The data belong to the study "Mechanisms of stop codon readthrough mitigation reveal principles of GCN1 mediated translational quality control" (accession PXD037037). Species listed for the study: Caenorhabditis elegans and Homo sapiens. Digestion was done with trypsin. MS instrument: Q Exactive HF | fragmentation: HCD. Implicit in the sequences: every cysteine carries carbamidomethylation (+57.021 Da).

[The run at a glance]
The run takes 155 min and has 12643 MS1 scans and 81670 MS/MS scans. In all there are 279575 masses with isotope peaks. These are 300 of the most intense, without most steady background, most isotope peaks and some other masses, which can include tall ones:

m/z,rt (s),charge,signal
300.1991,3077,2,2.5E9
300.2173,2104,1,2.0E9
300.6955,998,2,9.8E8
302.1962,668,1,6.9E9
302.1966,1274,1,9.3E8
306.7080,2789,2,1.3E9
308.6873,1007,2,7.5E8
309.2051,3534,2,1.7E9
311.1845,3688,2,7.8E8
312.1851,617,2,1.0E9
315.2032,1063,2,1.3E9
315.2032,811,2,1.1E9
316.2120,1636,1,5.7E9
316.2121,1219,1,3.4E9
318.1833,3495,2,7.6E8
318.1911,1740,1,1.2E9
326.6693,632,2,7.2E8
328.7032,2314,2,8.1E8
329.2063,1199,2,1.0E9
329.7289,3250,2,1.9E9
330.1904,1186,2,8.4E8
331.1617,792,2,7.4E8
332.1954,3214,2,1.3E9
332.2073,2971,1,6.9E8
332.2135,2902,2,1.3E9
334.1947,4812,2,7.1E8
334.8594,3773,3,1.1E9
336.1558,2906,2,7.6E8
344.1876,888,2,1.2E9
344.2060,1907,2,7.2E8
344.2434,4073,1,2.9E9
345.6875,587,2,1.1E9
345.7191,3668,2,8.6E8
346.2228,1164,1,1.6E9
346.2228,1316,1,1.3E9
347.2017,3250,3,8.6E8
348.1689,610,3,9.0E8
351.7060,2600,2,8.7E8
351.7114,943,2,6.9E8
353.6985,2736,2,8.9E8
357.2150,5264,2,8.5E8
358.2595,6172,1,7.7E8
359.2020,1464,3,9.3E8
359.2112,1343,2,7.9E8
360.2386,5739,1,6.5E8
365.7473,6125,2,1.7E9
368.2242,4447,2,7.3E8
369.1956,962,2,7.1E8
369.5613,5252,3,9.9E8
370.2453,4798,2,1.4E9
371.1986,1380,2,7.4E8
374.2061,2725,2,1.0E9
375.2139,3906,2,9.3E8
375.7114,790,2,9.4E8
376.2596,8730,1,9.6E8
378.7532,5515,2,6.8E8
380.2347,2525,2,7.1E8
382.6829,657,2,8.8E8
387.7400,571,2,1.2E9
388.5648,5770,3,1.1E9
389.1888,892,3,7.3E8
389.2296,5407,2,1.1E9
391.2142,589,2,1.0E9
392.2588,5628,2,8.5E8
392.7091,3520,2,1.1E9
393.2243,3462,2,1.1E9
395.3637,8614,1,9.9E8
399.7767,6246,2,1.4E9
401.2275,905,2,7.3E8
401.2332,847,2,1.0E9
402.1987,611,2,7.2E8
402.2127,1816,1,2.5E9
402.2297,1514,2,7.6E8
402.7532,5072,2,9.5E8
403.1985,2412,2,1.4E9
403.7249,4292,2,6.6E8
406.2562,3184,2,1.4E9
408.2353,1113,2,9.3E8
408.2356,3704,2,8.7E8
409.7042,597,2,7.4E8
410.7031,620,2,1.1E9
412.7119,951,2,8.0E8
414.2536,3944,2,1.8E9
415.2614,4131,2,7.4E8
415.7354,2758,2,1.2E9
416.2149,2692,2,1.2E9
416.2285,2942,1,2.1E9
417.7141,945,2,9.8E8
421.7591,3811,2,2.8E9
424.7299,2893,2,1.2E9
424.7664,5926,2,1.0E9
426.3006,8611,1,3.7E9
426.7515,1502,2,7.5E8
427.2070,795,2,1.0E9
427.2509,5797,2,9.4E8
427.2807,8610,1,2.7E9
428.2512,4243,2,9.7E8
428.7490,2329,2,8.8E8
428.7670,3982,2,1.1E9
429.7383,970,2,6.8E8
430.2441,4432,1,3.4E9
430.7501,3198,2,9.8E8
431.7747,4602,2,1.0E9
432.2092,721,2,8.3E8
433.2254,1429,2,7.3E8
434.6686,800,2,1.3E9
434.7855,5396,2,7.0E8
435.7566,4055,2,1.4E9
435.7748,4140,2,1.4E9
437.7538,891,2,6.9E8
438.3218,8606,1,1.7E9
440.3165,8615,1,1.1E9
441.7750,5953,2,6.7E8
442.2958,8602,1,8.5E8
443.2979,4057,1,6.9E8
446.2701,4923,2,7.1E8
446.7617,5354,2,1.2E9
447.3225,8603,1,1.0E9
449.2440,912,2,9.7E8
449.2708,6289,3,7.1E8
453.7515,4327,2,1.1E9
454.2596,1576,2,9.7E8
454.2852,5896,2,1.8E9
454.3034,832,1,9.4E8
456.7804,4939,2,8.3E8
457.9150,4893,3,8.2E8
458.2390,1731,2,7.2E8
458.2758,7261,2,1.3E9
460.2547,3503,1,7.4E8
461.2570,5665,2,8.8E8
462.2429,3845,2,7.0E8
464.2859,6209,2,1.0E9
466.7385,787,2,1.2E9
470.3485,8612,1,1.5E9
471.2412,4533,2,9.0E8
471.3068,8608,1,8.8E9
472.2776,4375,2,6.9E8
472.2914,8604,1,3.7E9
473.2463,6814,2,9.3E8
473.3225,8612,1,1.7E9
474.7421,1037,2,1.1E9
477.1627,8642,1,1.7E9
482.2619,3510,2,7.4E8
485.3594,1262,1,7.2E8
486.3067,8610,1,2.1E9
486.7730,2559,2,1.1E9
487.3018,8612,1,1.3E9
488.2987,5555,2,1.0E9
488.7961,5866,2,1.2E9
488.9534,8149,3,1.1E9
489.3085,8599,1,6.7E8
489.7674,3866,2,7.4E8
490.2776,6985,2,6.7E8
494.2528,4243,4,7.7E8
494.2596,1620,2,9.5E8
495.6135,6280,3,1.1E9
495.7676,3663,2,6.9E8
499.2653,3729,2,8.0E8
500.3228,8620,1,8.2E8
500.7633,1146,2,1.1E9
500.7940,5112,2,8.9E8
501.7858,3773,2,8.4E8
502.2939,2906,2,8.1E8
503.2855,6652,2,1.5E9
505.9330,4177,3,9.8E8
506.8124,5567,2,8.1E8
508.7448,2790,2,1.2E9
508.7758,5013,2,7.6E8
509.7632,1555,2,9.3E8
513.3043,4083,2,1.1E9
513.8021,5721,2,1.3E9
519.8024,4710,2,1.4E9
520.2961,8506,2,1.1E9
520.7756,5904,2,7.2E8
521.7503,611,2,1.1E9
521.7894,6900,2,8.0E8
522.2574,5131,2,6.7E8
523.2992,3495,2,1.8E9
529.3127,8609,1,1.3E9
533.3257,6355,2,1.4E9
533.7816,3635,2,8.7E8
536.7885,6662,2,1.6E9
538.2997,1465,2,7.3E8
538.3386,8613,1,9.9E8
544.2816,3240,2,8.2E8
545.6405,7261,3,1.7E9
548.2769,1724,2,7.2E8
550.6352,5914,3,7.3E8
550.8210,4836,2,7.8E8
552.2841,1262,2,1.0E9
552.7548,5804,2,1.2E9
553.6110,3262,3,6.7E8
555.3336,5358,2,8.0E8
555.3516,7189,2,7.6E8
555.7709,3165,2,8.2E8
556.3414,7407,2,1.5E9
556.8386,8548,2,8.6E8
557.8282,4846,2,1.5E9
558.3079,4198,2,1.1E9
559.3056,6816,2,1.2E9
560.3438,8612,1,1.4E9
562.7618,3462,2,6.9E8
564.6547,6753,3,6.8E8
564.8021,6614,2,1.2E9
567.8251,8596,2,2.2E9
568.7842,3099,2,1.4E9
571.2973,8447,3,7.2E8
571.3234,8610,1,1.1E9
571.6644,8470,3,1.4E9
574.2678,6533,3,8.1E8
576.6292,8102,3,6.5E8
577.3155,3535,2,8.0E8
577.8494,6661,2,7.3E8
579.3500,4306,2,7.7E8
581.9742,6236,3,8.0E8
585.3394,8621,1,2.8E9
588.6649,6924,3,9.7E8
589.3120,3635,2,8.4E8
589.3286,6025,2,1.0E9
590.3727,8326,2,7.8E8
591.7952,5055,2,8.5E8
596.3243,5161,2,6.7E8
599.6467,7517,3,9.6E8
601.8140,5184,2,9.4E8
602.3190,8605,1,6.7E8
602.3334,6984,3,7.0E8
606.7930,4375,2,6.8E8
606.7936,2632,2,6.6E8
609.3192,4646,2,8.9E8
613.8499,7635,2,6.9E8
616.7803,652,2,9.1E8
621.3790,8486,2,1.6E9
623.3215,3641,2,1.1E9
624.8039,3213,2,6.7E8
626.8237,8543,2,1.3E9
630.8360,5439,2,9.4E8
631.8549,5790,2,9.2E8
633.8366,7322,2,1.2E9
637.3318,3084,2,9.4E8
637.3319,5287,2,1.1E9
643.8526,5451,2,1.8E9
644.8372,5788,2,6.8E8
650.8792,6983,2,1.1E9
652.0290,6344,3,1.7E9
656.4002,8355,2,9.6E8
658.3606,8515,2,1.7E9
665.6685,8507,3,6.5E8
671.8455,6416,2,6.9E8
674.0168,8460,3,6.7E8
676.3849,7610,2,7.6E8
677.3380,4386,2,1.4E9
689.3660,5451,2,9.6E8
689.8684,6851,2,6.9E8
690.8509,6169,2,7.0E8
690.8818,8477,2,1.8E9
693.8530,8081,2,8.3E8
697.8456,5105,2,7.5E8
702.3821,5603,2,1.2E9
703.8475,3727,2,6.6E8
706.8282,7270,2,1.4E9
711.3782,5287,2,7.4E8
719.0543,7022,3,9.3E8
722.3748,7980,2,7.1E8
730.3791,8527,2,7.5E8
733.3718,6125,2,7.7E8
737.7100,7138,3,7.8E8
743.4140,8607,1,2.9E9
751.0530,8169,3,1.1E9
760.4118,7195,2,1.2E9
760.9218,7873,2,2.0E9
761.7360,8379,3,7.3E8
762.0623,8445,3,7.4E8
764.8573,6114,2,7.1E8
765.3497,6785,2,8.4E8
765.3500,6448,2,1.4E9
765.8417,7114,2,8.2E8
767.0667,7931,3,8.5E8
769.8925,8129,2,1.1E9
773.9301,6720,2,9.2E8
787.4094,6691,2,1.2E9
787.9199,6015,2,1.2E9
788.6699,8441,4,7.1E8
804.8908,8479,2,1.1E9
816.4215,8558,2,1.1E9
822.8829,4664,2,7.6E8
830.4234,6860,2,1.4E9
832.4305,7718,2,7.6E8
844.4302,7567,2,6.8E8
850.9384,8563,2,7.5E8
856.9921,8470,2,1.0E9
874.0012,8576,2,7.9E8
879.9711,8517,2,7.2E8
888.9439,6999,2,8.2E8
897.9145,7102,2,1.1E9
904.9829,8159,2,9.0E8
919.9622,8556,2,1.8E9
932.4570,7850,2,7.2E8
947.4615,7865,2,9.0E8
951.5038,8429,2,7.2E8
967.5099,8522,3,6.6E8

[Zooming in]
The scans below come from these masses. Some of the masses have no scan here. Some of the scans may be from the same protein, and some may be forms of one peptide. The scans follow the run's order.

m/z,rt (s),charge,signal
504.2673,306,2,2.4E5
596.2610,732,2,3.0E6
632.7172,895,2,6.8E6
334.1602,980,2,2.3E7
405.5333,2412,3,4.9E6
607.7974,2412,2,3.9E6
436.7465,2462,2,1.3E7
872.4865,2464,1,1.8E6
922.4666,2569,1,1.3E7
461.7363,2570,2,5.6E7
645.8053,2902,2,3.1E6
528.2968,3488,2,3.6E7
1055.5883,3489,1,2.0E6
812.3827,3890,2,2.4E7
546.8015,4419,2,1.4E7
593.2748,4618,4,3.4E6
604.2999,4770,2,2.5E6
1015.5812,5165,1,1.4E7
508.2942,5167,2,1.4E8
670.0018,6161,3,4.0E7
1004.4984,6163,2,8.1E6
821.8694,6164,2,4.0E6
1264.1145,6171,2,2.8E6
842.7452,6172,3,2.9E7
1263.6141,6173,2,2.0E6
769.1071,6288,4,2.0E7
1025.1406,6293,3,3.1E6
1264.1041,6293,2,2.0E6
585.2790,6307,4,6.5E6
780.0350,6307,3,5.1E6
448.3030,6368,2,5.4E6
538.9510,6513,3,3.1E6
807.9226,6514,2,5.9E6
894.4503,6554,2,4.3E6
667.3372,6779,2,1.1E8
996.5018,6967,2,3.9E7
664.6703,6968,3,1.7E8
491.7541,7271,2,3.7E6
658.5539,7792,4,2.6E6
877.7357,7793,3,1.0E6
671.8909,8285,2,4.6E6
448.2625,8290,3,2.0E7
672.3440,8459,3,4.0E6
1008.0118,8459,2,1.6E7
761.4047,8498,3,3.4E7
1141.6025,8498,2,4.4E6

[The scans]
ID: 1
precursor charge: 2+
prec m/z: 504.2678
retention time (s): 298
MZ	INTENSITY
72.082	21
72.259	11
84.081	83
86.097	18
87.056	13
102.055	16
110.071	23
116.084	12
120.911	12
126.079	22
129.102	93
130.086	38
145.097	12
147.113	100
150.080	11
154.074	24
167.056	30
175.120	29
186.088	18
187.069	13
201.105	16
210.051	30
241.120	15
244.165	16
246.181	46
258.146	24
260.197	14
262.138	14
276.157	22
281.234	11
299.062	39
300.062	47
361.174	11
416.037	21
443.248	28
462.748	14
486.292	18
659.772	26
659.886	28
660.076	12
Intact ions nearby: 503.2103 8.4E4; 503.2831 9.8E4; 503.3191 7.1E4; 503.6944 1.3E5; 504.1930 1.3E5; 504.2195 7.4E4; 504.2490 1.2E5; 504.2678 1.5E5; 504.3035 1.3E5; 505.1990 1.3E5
Peptide: no reliable match

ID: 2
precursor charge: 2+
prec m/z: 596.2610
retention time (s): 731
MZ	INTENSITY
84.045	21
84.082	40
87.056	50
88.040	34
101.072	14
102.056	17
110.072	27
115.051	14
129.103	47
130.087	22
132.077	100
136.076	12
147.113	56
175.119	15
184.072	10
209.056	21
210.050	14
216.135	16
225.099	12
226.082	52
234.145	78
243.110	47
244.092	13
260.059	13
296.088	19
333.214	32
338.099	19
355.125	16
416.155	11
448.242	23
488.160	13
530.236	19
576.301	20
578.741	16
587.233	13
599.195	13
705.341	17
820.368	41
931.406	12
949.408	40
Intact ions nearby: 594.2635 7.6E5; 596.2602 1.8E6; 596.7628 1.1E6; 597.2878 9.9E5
Peptide: NQEDEQDVSK
Confidence: near certain
Peak identities: y2+ (234.15), y1+ (147.11), b2-NH3+ (226.08), a1+ (87.06), b2+ (243.11), y1-H2O+ (129.10), y7+ (820.37), y8+ (949.41), immonium K-NH3 (84.08), immonium D (88.04), y3+ (333.21), y4+ (448.24), y1-NH3+ (130.09), immonium E-H2O (84.05), y5+ (576.30), y9-H2O++ (530.24), immonium E (102.06), y6+ (705.34), b3-NH3+ (355.13), y2-H2O+ (216.14), immonium Q (101.07), internal-DEQD (488.16), internal-QD (244.09), b5-NH3+ (599.20), y8-H2O+ (931.41), b2-H2O+ (225.10)

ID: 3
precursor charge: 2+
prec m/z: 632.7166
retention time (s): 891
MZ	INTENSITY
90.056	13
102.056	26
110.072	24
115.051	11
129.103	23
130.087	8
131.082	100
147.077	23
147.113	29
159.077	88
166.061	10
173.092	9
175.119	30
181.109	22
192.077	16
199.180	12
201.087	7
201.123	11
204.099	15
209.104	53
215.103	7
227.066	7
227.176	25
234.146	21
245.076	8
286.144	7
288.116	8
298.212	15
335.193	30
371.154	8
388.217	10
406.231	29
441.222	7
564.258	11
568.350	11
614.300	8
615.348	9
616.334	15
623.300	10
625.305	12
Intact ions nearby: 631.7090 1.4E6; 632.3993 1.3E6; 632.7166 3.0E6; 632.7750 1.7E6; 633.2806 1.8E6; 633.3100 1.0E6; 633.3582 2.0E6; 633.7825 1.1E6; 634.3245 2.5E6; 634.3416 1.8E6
Peptide: no confident match

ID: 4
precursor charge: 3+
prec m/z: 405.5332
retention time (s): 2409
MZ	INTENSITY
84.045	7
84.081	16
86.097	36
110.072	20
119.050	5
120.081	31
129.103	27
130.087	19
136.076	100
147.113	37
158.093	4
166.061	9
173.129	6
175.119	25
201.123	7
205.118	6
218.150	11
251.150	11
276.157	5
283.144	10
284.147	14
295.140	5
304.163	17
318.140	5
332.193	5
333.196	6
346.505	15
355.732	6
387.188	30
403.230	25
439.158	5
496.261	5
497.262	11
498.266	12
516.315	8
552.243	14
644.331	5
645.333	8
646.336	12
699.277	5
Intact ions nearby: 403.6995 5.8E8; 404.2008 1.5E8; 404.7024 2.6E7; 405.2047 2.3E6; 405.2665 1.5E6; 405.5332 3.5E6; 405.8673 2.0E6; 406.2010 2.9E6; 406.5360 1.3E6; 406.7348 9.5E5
Peptide: IHDADM[Oxidation]LVER
Confidence: near certain
Peak identities: immonium L/I (86.10), y3+ (403.23), y1+ (175.12), immonium H (110.07), y2+ (304.16), b5+ (552.24), b2+ (251.15), y4+ (516.32), immonium E-H2O (84.05), b6+ (699.28), internal-HDAD (439.16), y1-NH3+ (158.09)

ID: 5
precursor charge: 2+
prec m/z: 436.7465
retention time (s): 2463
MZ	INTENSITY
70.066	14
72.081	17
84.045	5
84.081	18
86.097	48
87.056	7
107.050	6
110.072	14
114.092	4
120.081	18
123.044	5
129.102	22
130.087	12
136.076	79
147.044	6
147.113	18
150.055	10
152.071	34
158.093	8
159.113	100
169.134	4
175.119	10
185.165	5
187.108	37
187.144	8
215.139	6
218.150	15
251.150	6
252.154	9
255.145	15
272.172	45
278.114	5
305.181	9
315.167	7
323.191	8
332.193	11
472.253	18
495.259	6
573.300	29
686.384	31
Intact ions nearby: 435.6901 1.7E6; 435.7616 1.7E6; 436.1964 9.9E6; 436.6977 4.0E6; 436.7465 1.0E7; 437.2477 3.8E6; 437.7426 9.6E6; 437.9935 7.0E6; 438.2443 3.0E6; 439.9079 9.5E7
Peptide: SVLTAEPR
Confidence: near certain
Peak identities: a2+ (159.11), immonium L/I (86.10), y2+ (272.17), b2+ (187.11), y6+ (686.38), y5+ (573.30), y4+ (472.25), immonium V (72.08), y2-NH3+ (255.15), immonium P (70.07), y1+ (175.12), internal-LT-CO (187.14), y1-NH3+ (158.09), internal-LT (215.14), immonium E-H2O (84.05)

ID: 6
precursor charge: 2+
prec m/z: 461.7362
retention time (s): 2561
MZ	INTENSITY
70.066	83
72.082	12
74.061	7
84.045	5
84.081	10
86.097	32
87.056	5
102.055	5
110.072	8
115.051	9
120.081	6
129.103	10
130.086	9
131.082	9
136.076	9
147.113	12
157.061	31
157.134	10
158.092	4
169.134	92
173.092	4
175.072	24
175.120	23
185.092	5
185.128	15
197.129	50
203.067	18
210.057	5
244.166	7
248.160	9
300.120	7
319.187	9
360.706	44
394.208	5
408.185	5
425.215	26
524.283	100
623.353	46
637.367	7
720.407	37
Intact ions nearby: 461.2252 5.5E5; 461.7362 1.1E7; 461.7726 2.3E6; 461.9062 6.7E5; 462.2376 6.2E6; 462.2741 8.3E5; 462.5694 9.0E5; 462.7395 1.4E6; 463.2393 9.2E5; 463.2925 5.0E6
Peptide: SDPVVSYR
Confidence: near certain
Peak identities: y4+ (524.28), internal-PV-CO (169.13), immonium P (70.07), internal-PV (197.13), y5+ (623.35), y6++ (360.71), y6+ (720.41), y3+ (425.22), a2+ (175.07), y1+ (175.12), b2+ (203.07), immonium V (72.08), immonium Y (136.08), b3+ (300.12), y3-NH3+ (408.19), y1-NH3+ (158.09)

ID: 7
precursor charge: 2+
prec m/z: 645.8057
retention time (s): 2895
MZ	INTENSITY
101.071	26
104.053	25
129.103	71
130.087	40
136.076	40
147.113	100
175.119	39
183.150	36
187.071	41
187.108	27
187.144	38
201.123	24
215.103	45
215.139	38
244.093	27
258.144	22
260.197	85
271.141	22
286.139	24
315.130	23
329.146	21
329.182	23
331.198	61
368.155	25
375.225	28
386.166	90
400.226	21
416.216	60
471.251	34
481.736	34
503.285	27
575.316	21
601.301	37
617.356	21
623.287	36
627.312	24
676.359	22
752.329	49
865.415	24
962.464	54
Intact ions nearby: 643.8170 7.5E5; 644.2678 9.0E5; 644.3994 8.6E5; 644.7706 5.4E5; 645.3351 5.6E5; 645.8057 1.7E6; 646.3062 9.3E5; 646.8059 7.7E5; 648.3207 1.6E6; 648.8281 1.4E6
Peptide: VDNPIESCTQK
Confidence: near certain
Peak identities: y1+ (147.11), y1-H2O+ (129.10), y8+ (962.46), y6+ (752.33), b2+ (215.10), y1-NH3+ (130.09), y5+ (623.29), y8++ (481.74), a2+ (187.11), immonium Q (101.07), y6-NH3++ (368.16), y7+ (865.42), y2-NH3+ (258.14), b3+ (329.15)

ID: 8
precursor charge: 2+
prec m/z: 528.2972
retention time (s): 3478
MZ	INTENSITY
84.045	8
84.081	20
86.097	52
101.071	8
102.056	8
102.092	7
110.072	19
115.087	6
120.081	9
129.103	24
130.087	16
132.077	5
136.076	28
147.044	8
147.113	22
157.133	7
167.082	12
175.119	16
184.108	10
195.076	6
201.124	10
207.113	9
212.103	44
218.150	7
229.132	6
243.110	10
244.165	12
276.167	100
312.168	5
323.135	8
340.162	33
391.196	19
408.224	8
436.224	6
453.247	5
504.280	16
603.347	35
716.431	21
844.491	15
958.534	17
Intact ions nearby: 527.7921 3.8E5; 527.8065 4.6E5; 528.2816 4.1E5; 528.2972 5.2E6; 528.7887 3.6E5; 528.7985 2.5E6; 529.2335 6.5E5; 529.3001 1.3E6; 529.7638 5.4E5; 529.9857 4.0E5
Peptide: PNQIVLDTR
Confidence: near certain
Peak identities: y2+ (276.17), immonium L/I (86.10), b2+ (212.10), y5+ (603.35), b3+ (340.16), y6+ (716.43), y3+ (391.20), y8+ (958.53), y4+ (504.28), y1+ (175.12), y7+ (844.49), a2+ (184.11), internal-NQ (243.11), immonium Q-NH3 (84.05), immonium Q (101.07), b3-NH3+ (323.14), b4-NH3+ (436.22), b2-NH3+ (195.08), b4+ (453.25), a3+ (312.17)

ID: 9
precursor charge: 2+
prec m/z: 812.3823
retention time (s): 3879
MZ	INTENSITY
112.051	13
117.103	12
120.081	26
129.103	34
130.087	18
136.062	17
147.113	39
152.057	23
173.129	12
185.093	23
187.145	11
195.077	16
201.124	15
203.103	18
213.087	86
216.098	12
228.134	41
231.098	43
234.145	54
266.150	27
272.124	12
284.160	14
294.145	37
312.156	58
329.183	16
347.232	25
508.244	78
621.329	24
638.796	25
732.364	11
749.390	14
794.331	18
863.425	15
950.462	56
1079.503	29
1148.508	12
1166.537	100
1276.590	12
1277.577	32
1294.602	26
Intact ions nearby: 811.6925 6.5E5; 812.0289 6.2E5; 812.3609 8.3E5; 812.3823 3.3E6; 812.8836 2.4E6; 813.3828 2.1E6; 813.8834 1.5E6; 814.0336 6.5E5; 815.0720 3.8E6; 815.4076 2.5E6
Peptide: unknown

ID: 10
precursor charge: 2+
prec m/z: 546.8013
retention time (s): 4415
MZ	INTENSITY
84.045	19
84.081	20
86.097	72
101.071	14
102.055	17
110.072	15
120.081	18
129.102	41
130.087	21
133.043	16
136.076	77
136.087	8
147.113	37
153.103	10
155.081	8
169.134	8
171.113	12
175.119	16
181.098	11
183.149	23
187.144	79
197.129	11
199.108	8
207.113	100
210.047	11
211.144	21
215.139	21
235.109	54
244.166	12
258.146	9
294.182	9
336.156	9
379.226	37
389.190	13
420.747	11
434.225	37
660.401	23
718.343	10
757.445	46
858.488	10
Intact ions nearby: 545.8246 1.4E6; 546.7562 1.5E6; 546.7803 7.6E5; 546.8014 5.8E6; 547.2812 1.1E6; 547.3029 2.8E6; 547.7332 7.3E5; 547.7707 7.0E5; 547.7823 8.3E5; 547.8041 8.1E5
Peptide: AYTPLISAEK
Confidence: near certain
Peak identities: a2+ (207.11), immonium Y (136.08), immonium L/I (86.10), b2+ (235.11), y7+ (757.45), y1-H2O+ (129.10), y1+ (147.11), y7++ (379.23), y4+ (434.23), internal-PL-CO (183.15), y6+ (660.40), internal-PL (211.14), y1-NH3+ (130.09), immonium K-NH3 (84.08), immonium E-H2O (84.05), immonium E (102.06), internal-TP-CO (171.11), y8-H2O++ (420.75), internal-TP-H2O (181.10), y8+ (858.49), b3+ (336.16), y2-H2O+ (258.15), internal-TP (199.11)

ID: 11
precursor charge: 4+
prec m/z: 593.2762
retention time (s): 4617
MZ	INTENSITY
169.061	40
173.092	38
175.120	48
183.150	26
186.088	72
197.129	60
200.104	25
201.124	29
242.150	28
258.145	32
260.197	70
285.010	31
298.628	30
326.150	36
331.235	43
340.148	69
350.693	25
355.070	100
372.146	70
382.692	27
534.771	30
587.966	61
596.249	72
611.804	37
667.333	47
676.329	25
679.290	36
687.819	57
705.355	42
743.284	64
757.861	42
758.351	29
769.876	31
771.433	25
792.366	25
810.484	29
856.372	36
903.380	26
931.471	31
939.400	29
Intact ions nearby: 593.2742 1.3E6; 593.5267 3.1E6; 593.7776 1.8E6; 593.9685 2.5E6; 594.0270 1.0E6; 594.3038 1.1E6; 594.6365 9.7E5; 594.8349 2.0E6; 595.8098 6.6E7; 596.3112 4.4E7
Peptide: YRM[Oxidation]EM[Oxidation]LYEGPHDDEAAVAIK
Confidence: very likely
Peak identities: b4+ (596.25), b5++ (372.15), y2+ (260.20), b5+ (743.28), y3+ (331.24), y14++ (757.86), y12++ (611.80), b6+ (856.37), b5-CH4SO+ (679.29), y9+ (931.47), b4++ (298.63), y10++ (534.77), internal-AAV (242.15), y13++ (676.33), b6-CH4SO+ (792.37)

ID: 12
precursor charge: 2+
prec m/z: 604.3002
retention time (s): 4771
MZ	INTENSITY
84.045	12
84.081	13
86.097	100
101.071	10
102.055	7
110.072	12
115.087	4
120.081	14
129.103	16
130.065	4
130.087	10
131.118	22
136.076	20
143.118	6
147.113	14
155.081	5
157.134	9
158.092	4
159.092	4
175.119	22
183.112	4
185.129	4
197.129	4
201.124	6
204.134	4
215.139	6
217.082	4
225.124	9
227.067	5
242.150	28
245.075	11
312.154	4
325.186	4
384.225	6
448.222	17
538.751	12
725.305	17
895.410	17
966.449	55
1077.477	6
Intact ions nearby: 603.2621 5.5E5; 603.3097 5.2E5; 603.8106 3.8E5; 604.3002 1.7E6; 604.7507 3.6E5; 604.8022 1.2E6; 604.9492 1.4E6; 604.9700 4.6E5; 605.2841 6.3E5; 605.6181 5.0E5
Peptide: IQAGICN[Deamidated]QFR
Confidence: toss-up
Other contenders: IQAGICNQ[Deamidated]FR (long shot)
Too few site-determining ions to place the modification firmly.
Peak identities (first sequence): immonium L/I (86.10), y8+ (966.45), b2+ (242.15), y1+ (175.12), y7+ (895.41), y5+ (725.31), immonium F (120.08), immonium Q-NH3 (84.05), immonium Q (101.07), b2-NH3+ (225.12), y9-NH3+ (1077.48), y1-NH3+ (158.09)

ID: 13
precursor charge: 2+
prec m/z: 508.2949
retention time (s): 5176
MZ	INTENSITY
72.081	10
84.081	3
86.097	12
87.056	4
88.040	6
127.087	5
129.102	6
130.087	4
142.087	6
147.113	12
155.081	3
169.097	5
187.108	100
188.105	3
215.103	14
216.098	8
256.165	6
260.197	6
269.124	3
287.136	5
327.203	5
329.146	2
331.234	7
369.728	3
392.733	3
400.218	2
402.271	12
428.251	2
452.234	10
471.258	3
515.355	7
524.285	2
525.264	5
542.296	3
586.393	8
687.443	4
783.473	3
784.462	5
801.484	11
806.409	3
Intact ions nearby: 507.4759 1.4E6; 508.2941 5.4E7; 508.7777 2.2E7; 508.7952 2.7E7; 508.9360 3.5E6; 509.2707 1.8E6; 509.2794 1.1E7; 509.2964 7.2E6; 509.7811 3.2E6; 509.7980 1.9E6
Peptide: DVNTAIAAIK
Confidence: near certain
Peak identities: a2+ (187.11), b2+ (215.10), y1+ (147.11), y4+ (402.27), immonium L/I (86.10), y8+ (801.48), immonium V (72.08), y6+ (586.39), internal-NT (216.10), y5+ (515.36), y3+ (331.23), internal-AIA (256.17), a1+ (88.04), y1-H2O+ (129.10), y2+ (260.20), internal-AIAA (327.20), internal-NTA (287.14), y8-NH3+ (784.46), y7+ (687.44), y1-NH3+ (130.09), immonium N (87.06), internal-NT-CO (188.11), y8-H2O+ (783.47), internal-NTA-H2O (269.12), immonium K-NH3 (84.08), y8-NH3++ (392.73), b3+ (329.15), internal-NTAI (400.22)

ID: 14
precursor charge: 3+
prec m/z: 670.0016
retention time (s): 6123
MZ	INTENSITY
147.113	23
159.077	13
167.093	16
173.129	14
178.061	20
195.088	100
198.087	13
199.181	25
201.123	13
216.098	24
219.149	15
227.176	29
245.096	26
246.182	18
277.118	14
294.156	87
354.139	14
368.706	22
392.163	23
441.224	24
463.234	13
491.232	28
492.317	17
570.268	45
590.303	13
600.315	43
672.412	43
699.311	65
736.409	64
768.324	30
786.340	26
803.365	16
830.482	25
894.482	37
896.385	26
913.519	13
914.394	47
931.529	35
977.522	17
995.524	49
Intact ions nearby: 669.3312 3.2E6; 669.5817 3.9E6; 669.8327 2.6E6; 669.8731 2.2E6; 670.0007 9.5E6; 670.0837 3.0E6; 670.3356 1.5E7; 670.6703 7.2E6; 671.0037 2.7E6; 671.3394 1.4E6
Peptide: GHVFEESQVTGTPM[Oxidation]FVVK
Confidence: near certain
Peak identities: b2+ (195.09), b3+ (294.16), b6+ (699.31), y6+ (736.41), y9+ (995.52), b8+ (914.39), b5+ (570.27), y6-CH4SO+ (672.41), y8+ (894.48), y9-CH4SO+ (931.53), b7-H2O+ (768.32), internal-PM[Oxidation]FV (491.23), internal-PM[Oxidation] (245.10), b7+ (786.34), b8-H2O+ (896.39), y8-CH4SO+ (830.48), internal-SQ (216.10), b4+ (441.22), y1+ (147.11), internal-PM[Oxidation]F (392.16), y6++ (368.71), y2+ (246.18), y4+ (492.32), y9-H2O+ (977.52), a2+ (167.09), internal-FE (277.12), y3++ (173.13), internal-SQ-H2O (198.09), internal-TG (159.08), internal-VT (201.12), internal-PM[Oxidation]FVV (590.30)

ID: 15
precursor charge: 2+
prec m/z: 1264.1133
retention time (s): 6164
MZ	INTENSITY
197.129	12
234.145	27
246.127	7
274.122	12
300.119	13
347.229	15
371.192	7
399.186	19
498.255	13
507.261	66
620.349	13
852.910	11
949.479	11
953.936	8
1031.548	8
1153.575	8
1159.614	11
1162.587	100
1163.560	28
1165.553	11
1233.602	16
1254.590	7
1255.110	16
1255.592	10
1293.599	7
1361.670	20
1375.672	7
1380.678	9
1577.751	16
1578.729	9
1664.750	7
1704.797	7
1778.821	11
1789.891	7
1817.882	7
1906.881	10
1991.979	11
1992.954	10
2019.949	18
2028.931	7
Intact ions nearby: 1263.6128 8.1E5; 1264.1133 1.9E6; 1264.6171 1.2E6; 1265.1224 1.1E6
Peptide: SDPVVSYRETVQSESNQICLSK via the M+1 peak
Confidence: near certain
Peak identities: y20++ (1162.59), y4+ (507.26), y2+ (234.15), b12+ (1361.67), b4+ (399.19), b18+ (2019.95), b14+ (1577.75), precursor-NH3++ (1255.11), b11+ (1233.60), y3+ (347.23), b5+ (498.26), b3+ (300.12), y5+ (620.35), internal-IC (274.12), internal-PV (197.13), y8+ (949.48), b16+ (1778.82), a18+ (1991.98), y10+ (1165.55), b17+ (1906.88), y20-H2O++ (1153.58), b17++ (953.94), y12-NH3+ (1375.67), y17+ (2028.93), b15+ (1664.75), a4+ (371.19), precursor-H2O++ (1254.59), y11+ (1293.60), internal-IC-CO (246.13)

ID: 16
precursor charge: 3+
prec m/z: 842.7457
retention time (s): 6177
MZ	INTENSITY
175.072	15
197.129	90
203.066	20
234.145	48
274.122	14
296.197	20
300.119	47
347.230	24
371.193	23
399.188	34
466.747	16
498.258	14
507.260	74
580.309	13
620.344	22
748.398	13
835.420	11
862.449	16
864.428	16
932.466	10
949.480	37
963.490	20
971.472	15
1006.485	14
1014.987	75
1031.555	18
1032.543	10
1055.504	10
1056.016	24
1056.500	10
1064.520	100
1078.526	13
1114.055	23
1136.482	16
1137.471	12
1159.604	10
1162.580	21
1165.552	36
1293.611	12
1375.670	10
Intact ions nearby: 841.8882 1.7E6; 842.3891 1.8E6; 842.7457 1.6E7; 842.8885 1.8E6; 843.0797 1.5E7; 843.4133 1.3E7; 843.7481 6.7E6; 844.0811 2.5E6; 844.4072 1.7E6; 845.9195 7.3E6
Against scan 6, the neutral mass is about 1603.76 Da heavier. Recurring here: that scan's b2+ and b3+. Shifted by that mass, divided by the ion's charge: that scan's y6++ to 1162.58 (y20++ here).
Peptide: SDPVVSYRETVQSESNQICLSK
Confidence: near certain
Peak identities: y18++ (1064.52), internal-PV (197.13), y17++ (1014.99), y4+ (507.26), y2+ (234.15), b3+ (300.12), y8+ (949.48), y10+ (1165.55), b4+ (399.19), y3+ (347.23), y18-NH3++ (1056.02), a4+ (371.19), y19++ (1114.06), y5+ (620.34), y20++ (1162.58), internal-PVV (296.20), b2+ (203.07), y7+ (862.45), a2+ (175.07), y16++ (971.47), b5+ (498.26), internal-IC (274.12), y9+ (1078.53), y6+ (748.40), y11+ (1293.61)

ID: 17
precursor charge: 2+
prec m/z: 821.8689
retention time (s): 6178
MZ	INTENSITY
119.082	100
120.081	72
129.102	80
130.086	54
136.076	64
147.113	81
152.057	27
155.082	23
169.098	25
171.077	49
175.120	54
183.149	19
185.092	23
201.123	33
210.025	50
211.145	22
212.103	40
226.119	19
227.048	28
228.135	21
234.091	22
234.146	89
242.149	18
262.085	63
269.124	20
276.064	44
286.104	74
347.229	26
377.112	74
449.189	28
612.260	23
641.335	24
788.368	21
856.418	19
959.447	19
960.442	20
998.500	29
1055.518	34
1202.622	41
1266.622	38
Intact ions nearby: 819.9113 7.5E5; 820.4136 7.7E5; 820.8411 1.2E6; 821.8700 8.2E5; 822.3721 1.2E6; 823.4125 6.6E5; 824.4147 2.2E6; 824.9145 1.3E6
Peptide: TCDPNGPLM[Oxidation]MYISK
Confidence: very likely
Other contenders: TCDPNGPLMM[Oxidation]YISK (long shot)
Too few site-determining ions to place the modification firmly.
Peak identities (first sequence): y2+ (234.15), y1+ (147.11), y1-H2O+ (129.10), b3+ (377.11), immonium Y (136.08), b2+ (262.09), y1-NH3+ (130.09), y11-CH4SO+ (1202.62), y11+ (1266.62), y9+ (1055.52), y8+ (998.50), y3+ (347.23), y5+ (641.34), a2+ (234.09), y6+ (788.37), internal-PNG (269.12)

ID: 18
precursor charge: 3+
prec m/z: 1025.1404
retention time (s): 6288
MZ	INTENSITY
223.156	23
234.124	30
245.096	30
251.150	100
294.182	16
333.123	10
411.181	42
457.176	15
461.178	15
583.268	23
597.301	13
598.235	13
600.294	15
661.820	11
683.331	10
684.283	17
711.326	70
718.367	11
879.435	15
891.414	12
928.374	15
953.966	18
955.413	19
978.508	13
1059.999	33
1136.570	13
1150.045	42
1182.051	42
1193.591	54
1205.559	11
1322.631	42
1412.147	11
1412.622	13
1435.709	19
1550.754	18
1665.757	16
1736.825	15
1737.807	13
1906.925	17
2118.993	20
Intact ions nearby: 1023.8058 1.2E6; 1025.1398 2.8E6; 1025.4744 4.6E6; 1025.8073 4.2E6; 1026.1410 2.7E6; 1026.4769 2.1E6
Peptide: LHCTAQPM[Oxidation]PDGLADDIEGGTVNARDEFK
Confidence: near certain
Peak identities: b2+ (251.15), b6+ (711.33), y11+ (1193.59), b3+ (411.18), y22++ (1182.05), y12+ (1322.63), y22-CH4SO++ (1150.05), y20++ (1060.00), internal-PM[Oxidation] (245.10), a2+ (223.16), b5+ (583.27), y20+ (2118.99), y13+ (1435.71), b8+ (955.41), y14+ (1550.75), y18++ (953.97), y18+ (1906.93), y2+ (294.18), y15+ (1665.76), y7+ (879.44), y16+ (1736.83), internal-PM[Oxidation]PD (457.18), y10+ (1136.57), y11++ (597.30), y8+ (978.51), b8-CH4SO+ (891.41), y13++ (718.37), y12++ (661.82), y26++ (1412.15), a6+ (683.33), internal-CTA (333.12)

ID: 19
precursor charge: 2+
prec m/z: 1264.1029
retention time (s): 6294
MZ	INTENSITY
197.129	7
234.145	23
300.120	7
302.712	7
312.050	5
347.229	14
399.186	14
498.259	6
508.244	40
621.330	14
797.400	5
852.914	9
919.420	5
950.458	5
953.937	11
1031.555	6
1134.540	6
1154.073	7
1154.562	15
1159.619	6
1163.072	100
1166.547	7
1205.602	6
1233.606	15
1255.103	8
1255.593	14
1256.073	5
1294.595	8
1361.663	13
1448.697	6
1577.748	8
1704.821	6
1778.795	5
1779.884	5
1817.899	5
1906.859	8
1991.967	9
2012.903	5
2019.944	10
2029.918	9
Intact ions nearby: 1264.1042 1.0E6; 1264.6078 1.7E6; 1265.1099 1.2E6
Peptide: unknown

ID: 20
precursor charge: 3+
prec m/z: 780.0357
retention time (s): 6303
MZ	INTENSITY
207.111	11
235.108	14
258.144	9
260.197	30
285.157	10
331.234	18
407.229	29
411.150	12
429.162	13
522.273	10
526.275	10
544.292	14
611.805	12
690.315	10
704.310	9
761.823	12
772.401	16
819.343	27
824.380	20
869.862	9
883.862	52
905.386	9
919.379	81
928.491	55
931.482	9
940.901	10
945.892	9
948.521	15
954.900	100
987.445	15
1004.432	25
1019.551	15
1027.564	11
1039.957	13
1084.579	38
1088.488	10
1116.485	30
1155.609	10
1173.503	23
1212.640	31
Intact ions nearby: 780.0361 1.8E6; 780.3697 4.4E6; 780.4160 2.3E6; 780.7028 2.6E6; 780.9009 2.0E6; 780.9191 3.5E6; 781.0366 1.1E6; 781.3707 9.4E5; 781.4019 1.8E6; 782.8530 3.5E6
Relative to scan 11, this peptide measures about 31.99 Da lighter. Recurring here: that scan's y2+, y3+, y9+ and y12++. Shifted by that mass: scan 11's b6+ to 824.38.
Peptide: YRMEMLYEGPHDDEAAVAIK
Confidence: near certain
Peak identities: b16++ (954.90), b15++ (919.38), b14++ (883.86), y2+ (260.20), b8+ (1116.49), b13++ (819.34), b17++ (1004.43), b9+ (1173.50), b6+ (824.38), y3+ (331.23), b7+ (987.45), b18++ (1039.96), y12++ (611.81), b12++ (761.82), a8+ (1088.49), b16-H2O++ (945.89), y9+ (931.48), b11++ (704.31)

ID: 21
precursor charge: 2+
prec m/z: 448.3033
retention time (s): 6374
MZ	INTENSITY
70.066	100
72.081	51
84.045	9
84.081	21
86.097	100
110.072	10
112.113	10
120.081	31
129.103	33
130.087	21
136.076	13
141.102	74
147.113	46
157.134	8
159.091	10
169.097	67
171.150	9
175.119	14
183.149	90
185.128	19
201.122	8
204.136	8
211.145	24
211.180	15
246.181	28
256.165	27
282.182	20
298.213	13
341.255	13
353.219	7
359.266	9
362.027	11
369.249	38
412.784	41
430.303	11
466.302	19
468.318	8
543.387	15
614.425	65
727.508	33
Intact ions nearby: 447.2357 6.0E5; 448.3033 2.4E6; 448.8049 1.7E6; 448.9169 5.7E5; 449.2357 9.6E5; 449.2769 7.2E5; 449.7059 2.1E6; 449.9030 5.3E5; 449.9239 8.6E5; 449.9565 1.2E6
Peptide: APIALAIVK
Confidence: near certain
Peak identities: immonium L/I (86.10), immonium P (70.07), internal-PI-CO (183.15), a2+ (141.10), b2+ (169.10), y6+ (614.43), immonium V (72.08), y1+ (147.11), y8++ (412.78), internal-IALA (369.25), y7+ (727.51), y1-H2O+ (129.10), y2+ (246.18), internal-ALA (256.17), internal-PI (211.15), y1-NH3+ (130.09), immonium K-NH3 (84.08), b3+ (282.18), internal-IA (185.13), b5+ (466.30), y5+ (543.39), internal-IAL (298.21), y3-H2O+ (341.26), y4+ (430.30), y3+ (359.27), internal-IA-CO (157.13), b4+ (353.22)

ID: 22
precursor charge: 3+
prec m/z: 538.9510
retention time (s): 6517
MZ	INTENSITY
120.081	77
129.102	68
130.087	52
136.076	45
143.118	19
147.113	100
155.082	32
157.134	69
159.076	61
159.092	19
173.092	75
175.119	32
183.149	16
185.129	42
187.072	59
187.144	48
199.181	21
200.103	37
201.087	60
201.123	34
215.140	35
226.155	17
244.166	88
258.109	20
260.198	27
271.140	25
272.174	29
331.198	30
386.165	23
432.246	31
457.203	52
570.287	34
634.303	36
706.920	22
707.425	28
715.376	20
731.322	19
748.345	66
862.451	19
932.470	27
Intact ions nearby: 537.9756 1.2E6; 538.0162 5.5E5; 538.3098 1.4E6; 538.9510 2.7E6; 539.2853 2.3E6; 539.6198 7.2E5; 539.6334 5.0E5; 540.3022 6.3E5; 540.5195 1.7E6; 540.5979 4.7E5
Peptide: DAAQALIAINSDTSPK
Confidence: near certain
Peak identities: y1+ (147.11), y2+ (244.17), internal-AL-CO (157.13), y1-H2O+ (129.10), y7+ (748.35), a2+ (159.08), b2+ (187.07), y1-NH3+ (130.09), b5+ (457.20), internal-AL (185.13), internal-AQ (200.10), y6+ (634.30), b6+ (570.29), y4+ (432.25), y3+ (331.20), y9+ (932.47), internal-AAQ (271.14), b4+ (386.17), b3+ (258.11), y7-NH3+ (731.32), y2-H2O+ (226.16)

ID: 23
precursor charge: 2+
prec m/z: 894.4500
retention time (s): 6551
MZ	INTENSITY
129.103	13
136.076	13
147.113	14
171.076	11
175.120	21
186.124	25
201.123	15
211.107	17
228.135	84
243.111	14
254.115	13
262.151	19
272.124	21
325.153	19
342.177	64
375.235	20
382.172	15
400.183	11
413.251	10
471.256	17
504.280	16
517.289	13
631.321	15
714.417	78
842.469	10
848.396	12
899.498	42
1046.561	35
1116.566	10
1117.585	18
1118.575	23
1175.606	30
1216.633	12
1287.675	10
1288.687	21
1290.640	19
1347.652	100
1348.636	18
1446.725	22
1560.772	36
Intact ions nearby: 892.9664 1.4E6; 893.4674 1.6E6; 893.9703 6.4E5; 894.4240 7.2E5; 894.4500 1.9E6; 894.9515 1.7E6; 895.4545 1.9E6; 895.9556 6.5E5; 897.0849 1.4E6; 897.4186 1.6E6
Peptide: VQNVGDEFGQPIEISR
Confidence: near certain
Peak identities: y12+ (1347.65), b2+ (228.14), y6+ (714.42), b3+ (342.18), y8+ (899.50), y14+ (1560.77), y9+ (1046.56), y10+ (1175.61), y13+ (1446.73), y1+ (175.12), internal-VGD (272.12), y3+ (375.24), y2+ (262.15), b3-NH3+ (325.15), y11+ (1290.64), b2-NH3+ (211.11), y4+ (504.28), internal-IS (201.12), internal-QN (243.11), y7+ (842.47)

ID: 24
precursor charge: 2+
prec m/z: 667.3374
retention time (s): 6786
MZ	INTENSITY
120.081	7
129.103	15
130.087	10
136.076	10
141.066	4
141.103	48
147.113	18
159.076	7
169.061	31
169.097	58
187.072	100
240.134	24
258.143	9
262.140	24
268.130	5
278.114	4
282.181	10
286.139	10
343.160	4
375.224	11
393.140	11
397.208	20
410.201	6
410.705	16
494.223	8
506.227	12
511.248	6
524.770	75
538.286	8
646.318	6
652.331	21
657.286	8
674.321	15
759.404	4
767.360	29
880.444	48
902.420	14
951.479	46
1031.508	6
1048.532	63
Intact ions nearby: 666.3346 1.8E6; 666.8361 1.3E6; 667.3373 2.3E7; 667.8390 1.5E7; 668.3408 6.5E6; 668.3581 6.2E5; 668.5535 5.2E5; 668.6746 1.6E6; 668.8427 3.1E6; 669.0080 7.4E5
Peptide: EGVPALDNYLDK
Confidence: near certain
Peak identities: b2+ (187.07), y9++ (524.77), y9+ (1048.53), internal-PA (169.10), y7+ (880.44), internal-PA-CO (141.10), y8+ (951.48), b2-H2O+ (169.06), y6+ (767.36), y2+ (262.14), y5+ (652.33), internal-PALD (397.21), y1+ (147.11), y1-H2O+ (129.10), internal-LDNY (506.23), y3+ (375.22), internal-DNY (393.14), immonium Y (136.08), b3+ (286.14), internal-PAL (282.18), y1-NH3+ (130.09), a3+ (258.14), y4+ (538.29), a2+ (159.08), internal-PALDN (511.25), y9-NH3+ (1031.51), b3-H2O+ (268.13), internal-LDN (343.16), internal-NY (278.11)

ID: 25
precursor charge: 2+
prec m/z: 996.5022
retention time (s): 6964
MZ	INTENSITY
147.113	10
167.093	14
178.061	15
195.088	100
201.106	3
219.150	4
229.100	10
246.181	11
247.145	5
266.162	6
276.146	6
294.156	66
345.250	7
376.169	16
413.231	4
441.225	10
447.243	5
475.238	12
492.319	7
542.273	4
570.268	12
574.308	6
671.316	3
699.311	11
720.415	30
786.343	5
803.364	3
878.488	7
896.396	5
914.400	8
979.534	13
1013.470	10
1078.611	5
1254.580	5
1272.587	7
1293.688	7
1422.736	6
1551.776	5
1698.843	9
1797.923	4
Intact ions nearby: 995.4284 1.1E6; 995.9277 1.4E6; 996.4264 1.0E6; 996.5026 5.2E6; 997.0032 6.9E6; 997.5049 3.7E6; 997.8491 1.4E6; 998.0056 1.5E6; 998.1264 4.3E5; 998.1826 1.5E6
Compared with scan 14, this peptide measures about 15.99 Da lighter. The peaks in common include that scan's b4+, b5+, b6+, b7+, b8+, y1+, y2+ and y4+. Shifted by that mass: scan 14's y6+ to 720.42, y8+ to 878.49, y9+ to 979.53.
Peptide: GHVFEESQVTGTPMFVVK
Confidence: near certain
Peak identities: b2+ (195.09), b3+ (294.16), y6+ (720.42), internal-PMF (376.17), a2+ (167.09), y9+ (979.53), b5+ (570.27), internal-PMFV (475.24), y2+ (246.18), b6+ (699.31), y1+ (147.11), b4+ (441.23), internal-PM (229.10), b9+ (1013.47), y15+ (1698.84), b8+ (914.40), y3+ (345.25), y12+ (1293.69), y4+ (492.32), b12+ (1272.59), y8+ (878.49), internal-PMFVV (574.31), y13+ (1422.74), b3-H2O+ (276.15), a3+ (266.16), internal-VF (247.15), b12-H2O+ (1254.58), y14+ (1551.78), b7+ (786.34), b8-H2O+ (896.40), a4+ (413.23), a5+ (542.27), y16+ (1797.92), internal-VF-CO (219.15), a6+ (671.32), internal-PM-CO (201.11)

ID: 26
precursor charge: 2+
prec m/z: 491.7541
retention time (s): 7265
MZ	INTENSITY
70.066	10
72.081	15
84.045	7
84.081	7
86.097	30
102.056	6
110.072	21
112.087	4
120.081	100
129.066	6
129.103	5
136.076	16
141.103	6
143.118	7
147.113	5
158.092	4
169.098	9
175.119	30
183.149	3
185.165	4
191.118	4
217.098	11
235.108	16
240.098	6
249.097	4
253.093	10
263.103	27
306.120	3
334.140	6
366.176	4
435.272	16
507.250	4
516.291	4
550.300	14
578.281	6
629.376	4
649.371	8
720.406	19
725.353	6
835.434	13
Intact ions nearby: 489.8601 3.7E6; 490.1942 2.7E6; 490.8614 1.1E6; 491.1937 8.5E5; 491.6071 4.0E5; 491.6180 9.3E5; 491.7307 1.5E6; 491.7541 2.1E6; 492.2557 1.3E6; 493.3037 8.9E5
Peptide: FDAVDFIR
Confidence: near certain
Peak identities: immonium F (120.08), immonium L/I (86.10), y1+ (175.12), b2+ (263.10), y6+ (720.41), a2+ (235.11), y3+ (435.27), immonium V (72.08), y4+ (550.30), y7+ (835.43), y5+ (649.37), b3+ (334.14), immonium R-NH3 (112.09), y1-NH3+ (158.09)

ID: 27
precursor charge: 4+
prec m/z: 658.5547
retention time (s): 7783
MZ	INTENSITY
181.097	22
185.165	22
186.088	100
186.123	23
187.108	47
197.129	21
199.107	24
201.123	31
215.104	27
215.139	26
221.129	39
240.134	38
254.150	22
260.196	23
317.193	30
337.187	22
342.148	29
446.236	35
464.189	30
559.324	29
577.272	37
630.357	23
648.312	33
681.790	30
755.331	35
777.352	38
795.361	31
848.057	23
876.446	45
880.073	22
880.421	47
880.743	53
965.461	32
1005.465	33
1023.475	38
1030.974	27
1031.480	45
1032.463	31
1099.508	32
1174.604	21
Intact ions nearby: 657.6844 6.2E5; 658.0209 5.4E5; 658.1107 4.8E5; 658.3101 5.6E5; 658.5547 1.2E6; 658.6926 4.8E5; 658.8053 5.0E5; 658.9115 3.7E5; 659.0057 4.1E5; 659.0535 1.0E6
Peptide: ESQHLAELDVFSNEDEEHDFLK
Confidence: very likely
Peak identities: b9+ (1023.48), b7-H2O+ (777.35), b5-H2O+ (577.27), y12++ (755.33), b6-H2O+ (648.31), b9-H2O+ (1005.47), y8+ (1032.46), b7+ (795.36), y11++ (681.79), b4-H2O+ (464.19), y2+ (260.20)

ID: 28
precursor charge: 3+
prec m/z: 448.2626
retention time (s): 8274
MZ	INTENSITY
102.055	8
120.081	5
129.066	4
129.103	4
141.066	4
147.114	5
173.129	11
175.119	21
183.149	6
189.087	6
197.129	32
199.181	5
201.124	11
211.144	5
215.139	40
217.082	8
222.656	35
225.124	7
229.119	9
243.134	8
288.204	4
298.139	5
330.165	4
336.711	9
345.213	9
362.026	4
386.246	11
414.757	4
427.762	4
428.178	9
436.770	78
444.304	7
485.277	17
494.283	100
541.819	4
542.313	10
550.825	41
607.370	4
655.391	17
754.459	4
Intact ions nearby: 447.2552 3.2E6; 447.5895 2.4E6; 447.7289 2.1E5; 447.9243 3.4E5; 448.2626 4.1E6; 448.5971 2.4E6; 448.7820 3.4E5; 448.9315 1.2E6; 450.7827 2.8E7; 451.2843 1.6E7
Peptide: ELIDTVLDRIR
Confidence: near certain
Peak identities: y8++ (494.28), y7++ (436.77), y9++ (550.83), a2+ (215.14), y3++ (222.66), y1+ (175.12), y8-H2O++ (485.28), y5-NH3+ (655.39), internal-TV-CO (173.13), y6++ (386.25), internal-TV (201.12), y5++ (336.71), internal-ID (229.12), internal-DT (217.08), a1+ (102.06), b2+ (243.13), y3+ (444.30), b2-H2O+ (225.12), internal-DT-CO (189.09), y9-H2O++ (541.82), y2+ (288.20), y6-NH3+ (754.46), y10++ (607.37), y7-H2O++ (427.76), internal-IDT (330.17)

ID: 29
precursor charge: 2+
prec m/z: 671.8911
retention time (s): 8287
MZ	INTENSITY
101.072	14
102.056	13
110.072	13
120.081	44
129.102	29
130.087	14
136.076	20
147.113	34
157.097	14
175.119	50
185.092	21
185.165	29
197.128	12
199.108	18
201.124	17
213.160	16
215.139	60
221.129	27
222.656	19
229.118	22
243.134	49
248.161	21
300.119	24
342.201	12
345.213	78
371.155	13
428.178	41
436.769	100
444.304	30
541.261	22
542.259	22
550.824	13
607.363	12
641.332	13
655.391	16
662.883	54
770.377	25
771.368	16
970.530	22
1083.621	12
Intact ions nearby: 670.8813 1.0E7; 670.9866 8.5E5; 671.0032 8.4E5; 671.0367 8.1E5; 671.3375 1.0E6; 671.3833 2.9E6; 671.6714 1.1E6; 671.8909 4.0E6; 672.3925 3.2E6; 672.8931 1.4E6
Same neutral mass as scan 28, at another charge and at about the same time. Recurring here: that scan's b2+, y1+, y3+, y7++, y9++ and y10++.
Peptide: ELIDTVLDRIR
Confidence: near certain
Peak identities: y7++ (436.77), a2+ (215.14), precursor-H2O++ (662.88), y1+ (175.12), b2+ (243.13), y3+ (444.30), y8-NH3+ (970.53), y5-NH3+ (655.39), a1+ (102.06), y9++ (550.82), y10++ (607.36), internal-LID (342.20), y9-NH3+ (1083.62)

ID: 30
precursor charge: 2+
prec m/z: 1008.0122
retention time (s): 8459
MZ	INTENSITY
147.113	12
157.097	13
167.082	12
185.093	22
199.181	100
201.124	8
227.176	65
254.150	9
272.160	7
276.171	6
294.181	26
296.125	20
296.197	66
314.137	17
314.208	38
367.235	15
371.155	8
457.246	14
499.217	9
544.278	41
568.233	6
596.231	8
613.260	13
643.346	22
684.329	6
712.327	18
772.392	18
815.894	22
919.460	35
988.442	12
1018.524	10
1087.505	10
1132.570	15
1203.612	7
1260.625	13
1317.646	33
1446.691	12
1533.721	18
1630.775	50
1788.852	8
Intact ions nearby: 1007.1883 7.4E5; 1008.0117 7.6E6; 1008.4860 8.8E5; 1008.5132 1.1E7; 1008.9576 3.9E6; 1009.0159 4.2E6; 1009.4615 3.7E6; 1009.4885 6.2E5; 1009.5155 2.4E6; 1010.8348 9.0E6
Peptide: IISAPSEGGANVFEVSYFK
Confidence: near certain
Peak identities: a2+ (199.18), b3-H2O+ (296.20), b2+ (227.18), y15+ (1630.78), y4+ (544.28), b3+ (314.21), y7+ (919.46), y12+ (1317.65), y2+ (294.18), internal-PS (185.09), y15++ (815.89), y5+ (643.35), internal-PSE-H2O (296.13), y6+ (772.39), y14+ (1533.72), internal-PSE (314.14), b4-H2O+ (367.24), y9+ (1132.57), y3+ (457.25), y11+ (1260.63), internal-PS-CO (157.10), y1+ (147.11), internal-PS-H2O (167.08), y13+ (1446.69), y8+ (1018.52), internal-ISA-H2O (254.15), internal-PSEGGA (499.22), internal-IS (201.12), y17+ (1788.85), internal-PSEG (371.16), internal-ISA (272.16), y10+ (1203.61), y2-H2O+ (276.17)

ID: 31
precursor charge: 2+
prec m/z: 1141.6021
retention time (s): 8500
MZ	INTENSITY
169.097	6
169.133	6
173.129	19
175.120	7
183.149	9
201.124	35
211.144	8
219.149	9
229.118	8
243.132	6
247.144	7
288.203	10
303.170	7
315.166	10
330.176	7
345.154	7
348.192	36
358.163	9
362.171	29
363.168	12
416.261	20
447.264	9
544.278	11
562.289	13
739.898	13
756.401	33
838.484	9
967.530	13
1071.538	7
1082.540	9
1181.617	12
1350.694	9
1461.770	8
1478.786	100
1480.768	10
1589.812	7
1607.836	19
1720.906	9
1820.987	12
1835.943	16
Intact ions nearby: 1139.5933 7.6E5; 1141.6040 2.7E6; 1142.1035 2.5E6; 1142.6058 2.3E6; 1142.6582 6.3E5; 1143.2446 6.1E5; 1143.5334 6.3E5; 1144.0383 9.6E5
Peptide: SIFVDLEPTVVDEIRTGTYK
Confidence: near certain
Peak identities: y13+ (1478.79), b3+ (348.19), b2+ (201.12), internal-FVD (362.17), a2+ (173.13), y14+ (1607.84), y16+ (1835.94), y13++ (739.90), b5+ (562.29), y8+ (967.53), y10+ (1181.62), b5-H2O+ (544.28), internal-FV-CO (219.15), y7+ (838.48), internal-DLE (358.16), y15+ (1720.91), b4+ (447.26), y9+ (1082.54), y13-NH3+ (1461.77), internal-DL (229.12), y14-H2O+ (1589.81), internal-FV (247.14), internal-LE (243.13)

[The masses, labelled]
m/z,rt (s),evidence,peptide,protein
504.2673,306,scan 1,unlabelled,-
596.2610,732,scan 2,NQEDEQDVSK,utp-20
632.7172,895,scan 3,unlabelled,-
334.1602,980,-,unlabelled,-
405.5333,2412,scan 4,IHDADM[Oxidation]LVER,dars-1
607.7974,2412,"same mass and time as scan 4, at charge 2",IHDADM[Oxidation]LVER,dars-1
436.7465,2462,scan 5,SVLTAEPR,eef-2
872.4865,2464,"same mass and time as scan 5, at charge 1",SVLTAEPR,eef-2
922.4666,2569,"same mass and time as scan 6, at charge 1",SDPVVSYR,eef-2 (or a close relative)
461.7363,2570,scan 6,SDPVVSYR,eef-2 (or a close relative)
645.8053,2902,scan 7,VDNPIESCTQK,dars-1
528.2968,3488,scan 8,PNQIVLDTR,eef-2
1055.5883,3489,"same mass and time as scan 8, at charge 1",PNQIVLDTR,eef-2
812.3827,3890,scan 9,unlabelled,-
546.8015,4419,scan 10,AYTPLISAEK,tba-2
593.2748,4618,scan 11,YRM[Oxidation]EM[Oxidation]LYEGPHDDEAAVAIK,eef-2
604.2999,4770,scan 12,IQAGICN[Deamidated]QFR (uncertain),"dars-1, if the peptide is right"
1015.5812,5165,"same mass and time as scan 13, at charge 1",DVNTAIAAIK,tba-2
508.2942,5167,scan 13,DVNTAIAAIK,tba-2
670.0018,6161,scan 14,GHVFEESQVTGTPM[Oxidation]FVVK,eef-2
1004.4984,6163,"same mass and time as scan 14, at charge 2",GHVFEESQVTGTPM[Oxidation]FVVK,eef-2
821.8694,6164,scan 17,TCDPNGPLM[Oxidation]MYISK (site uncertain),eef-2
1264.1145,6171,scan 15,SDPVVSYRETVQSESNQICLSK via the M+1 peak,eef-2
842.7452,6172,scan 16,SDPVVSYRETVQSESNQICLSK,eef-2
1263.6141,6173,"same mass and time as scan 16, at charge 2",SDPVVSYRETVQSESNQICLSK,eef-2
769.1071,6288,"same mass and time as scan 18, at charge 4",LHCTAQPM[Oxidation]PDGLADDIEGGTVNARDEFK,eef-2
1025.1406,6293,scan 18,LHCTAQPM[Oxidation]PDGLADDIEGGTVNARDEFK,eef-2
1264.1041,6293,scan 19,unlabelled,-
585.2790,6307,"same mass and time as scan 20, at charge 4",YRMEMLYEGPHDDEAAVAIK,eef-2
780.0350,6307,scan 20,YRMEMLYEGPHDDEAAVAIK,eef-2
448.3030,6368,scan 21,APIALAIVK,utp-20
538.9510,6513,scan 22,DAAQALIAINSDTSPK,csn-4
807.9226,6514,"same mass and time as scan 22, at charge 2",DAAQALIAINSDTSPK,csn-4
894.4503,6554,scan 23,VQNVGDEFGQPIEISR,lap-2
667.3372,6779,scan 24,EGVPALDNYLDK,eef-2
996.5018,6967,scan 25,GHVFEESQVTGTPMFVVK,eef-2
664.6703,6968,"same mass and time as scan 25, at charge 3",GHVFEESQVTGTPMFVVK,eef-2
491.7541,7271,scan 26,FDAVDFIR,utp-20
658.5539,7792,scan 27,ESQHLAELDVFSNEDEEHDFLK,utp-20
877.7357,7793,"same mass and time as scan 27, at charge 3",ESQHLAELDVFSNEDEEHDFLK,utp-20
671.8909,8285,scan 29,ELIDTVLDRIR,tba-2
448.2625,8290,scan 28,ELIDTVLDRIR,tba-2
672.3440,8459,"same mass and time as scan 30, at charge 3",IISAPSEGGANVFEVSYFK,dars-1
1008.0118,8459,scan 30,IISAPSEGGANVFEVSYFK,dars-1
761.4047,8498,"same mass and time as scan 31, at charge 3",SIFVDLEPTVVDEIRTGTYK,tba-2
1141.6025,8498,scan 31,SIFVDLEPTVVDEIRTGTYK,tba-2

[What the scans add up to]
- Scans 2, 21, 26 and 27: 4 peptides of DRIM domain-containing protein (utp-20, Q19545). These scans cover residues 1546-1567, 1697-1706, 1756-1764 and 2387-2394 of its 2637 residues.
- Scans 4, 7 and 30: 3 peptides of Aspartate--tRNA ligase, cytoplasmic (dars-1, Q03577). These scans cover residues 147-157, 253-271 and 462-471 of its 531 residues. Scan 12 may belong here too.
- Scans 5, 6, 8, 11, 14, 15, 16, 17, 18, 20, 24 and 25: 9 peptides of Elongation factor 2 (eef-2, P29691). These scans cover residues 361-394, 567-588, 596-623, 726-733, 762-779, 825-833 and 840-851 of its 852 residues. 1 of the peptides could also come from a close relative.
- Scans 10, 13, 28, 29 and 31: 4 peptides of Tubulin alpha-2 chain (tba-2, P34690). These scans cover residues 63-82, 111-121, 269-278 and 325-334 of its 448 residues.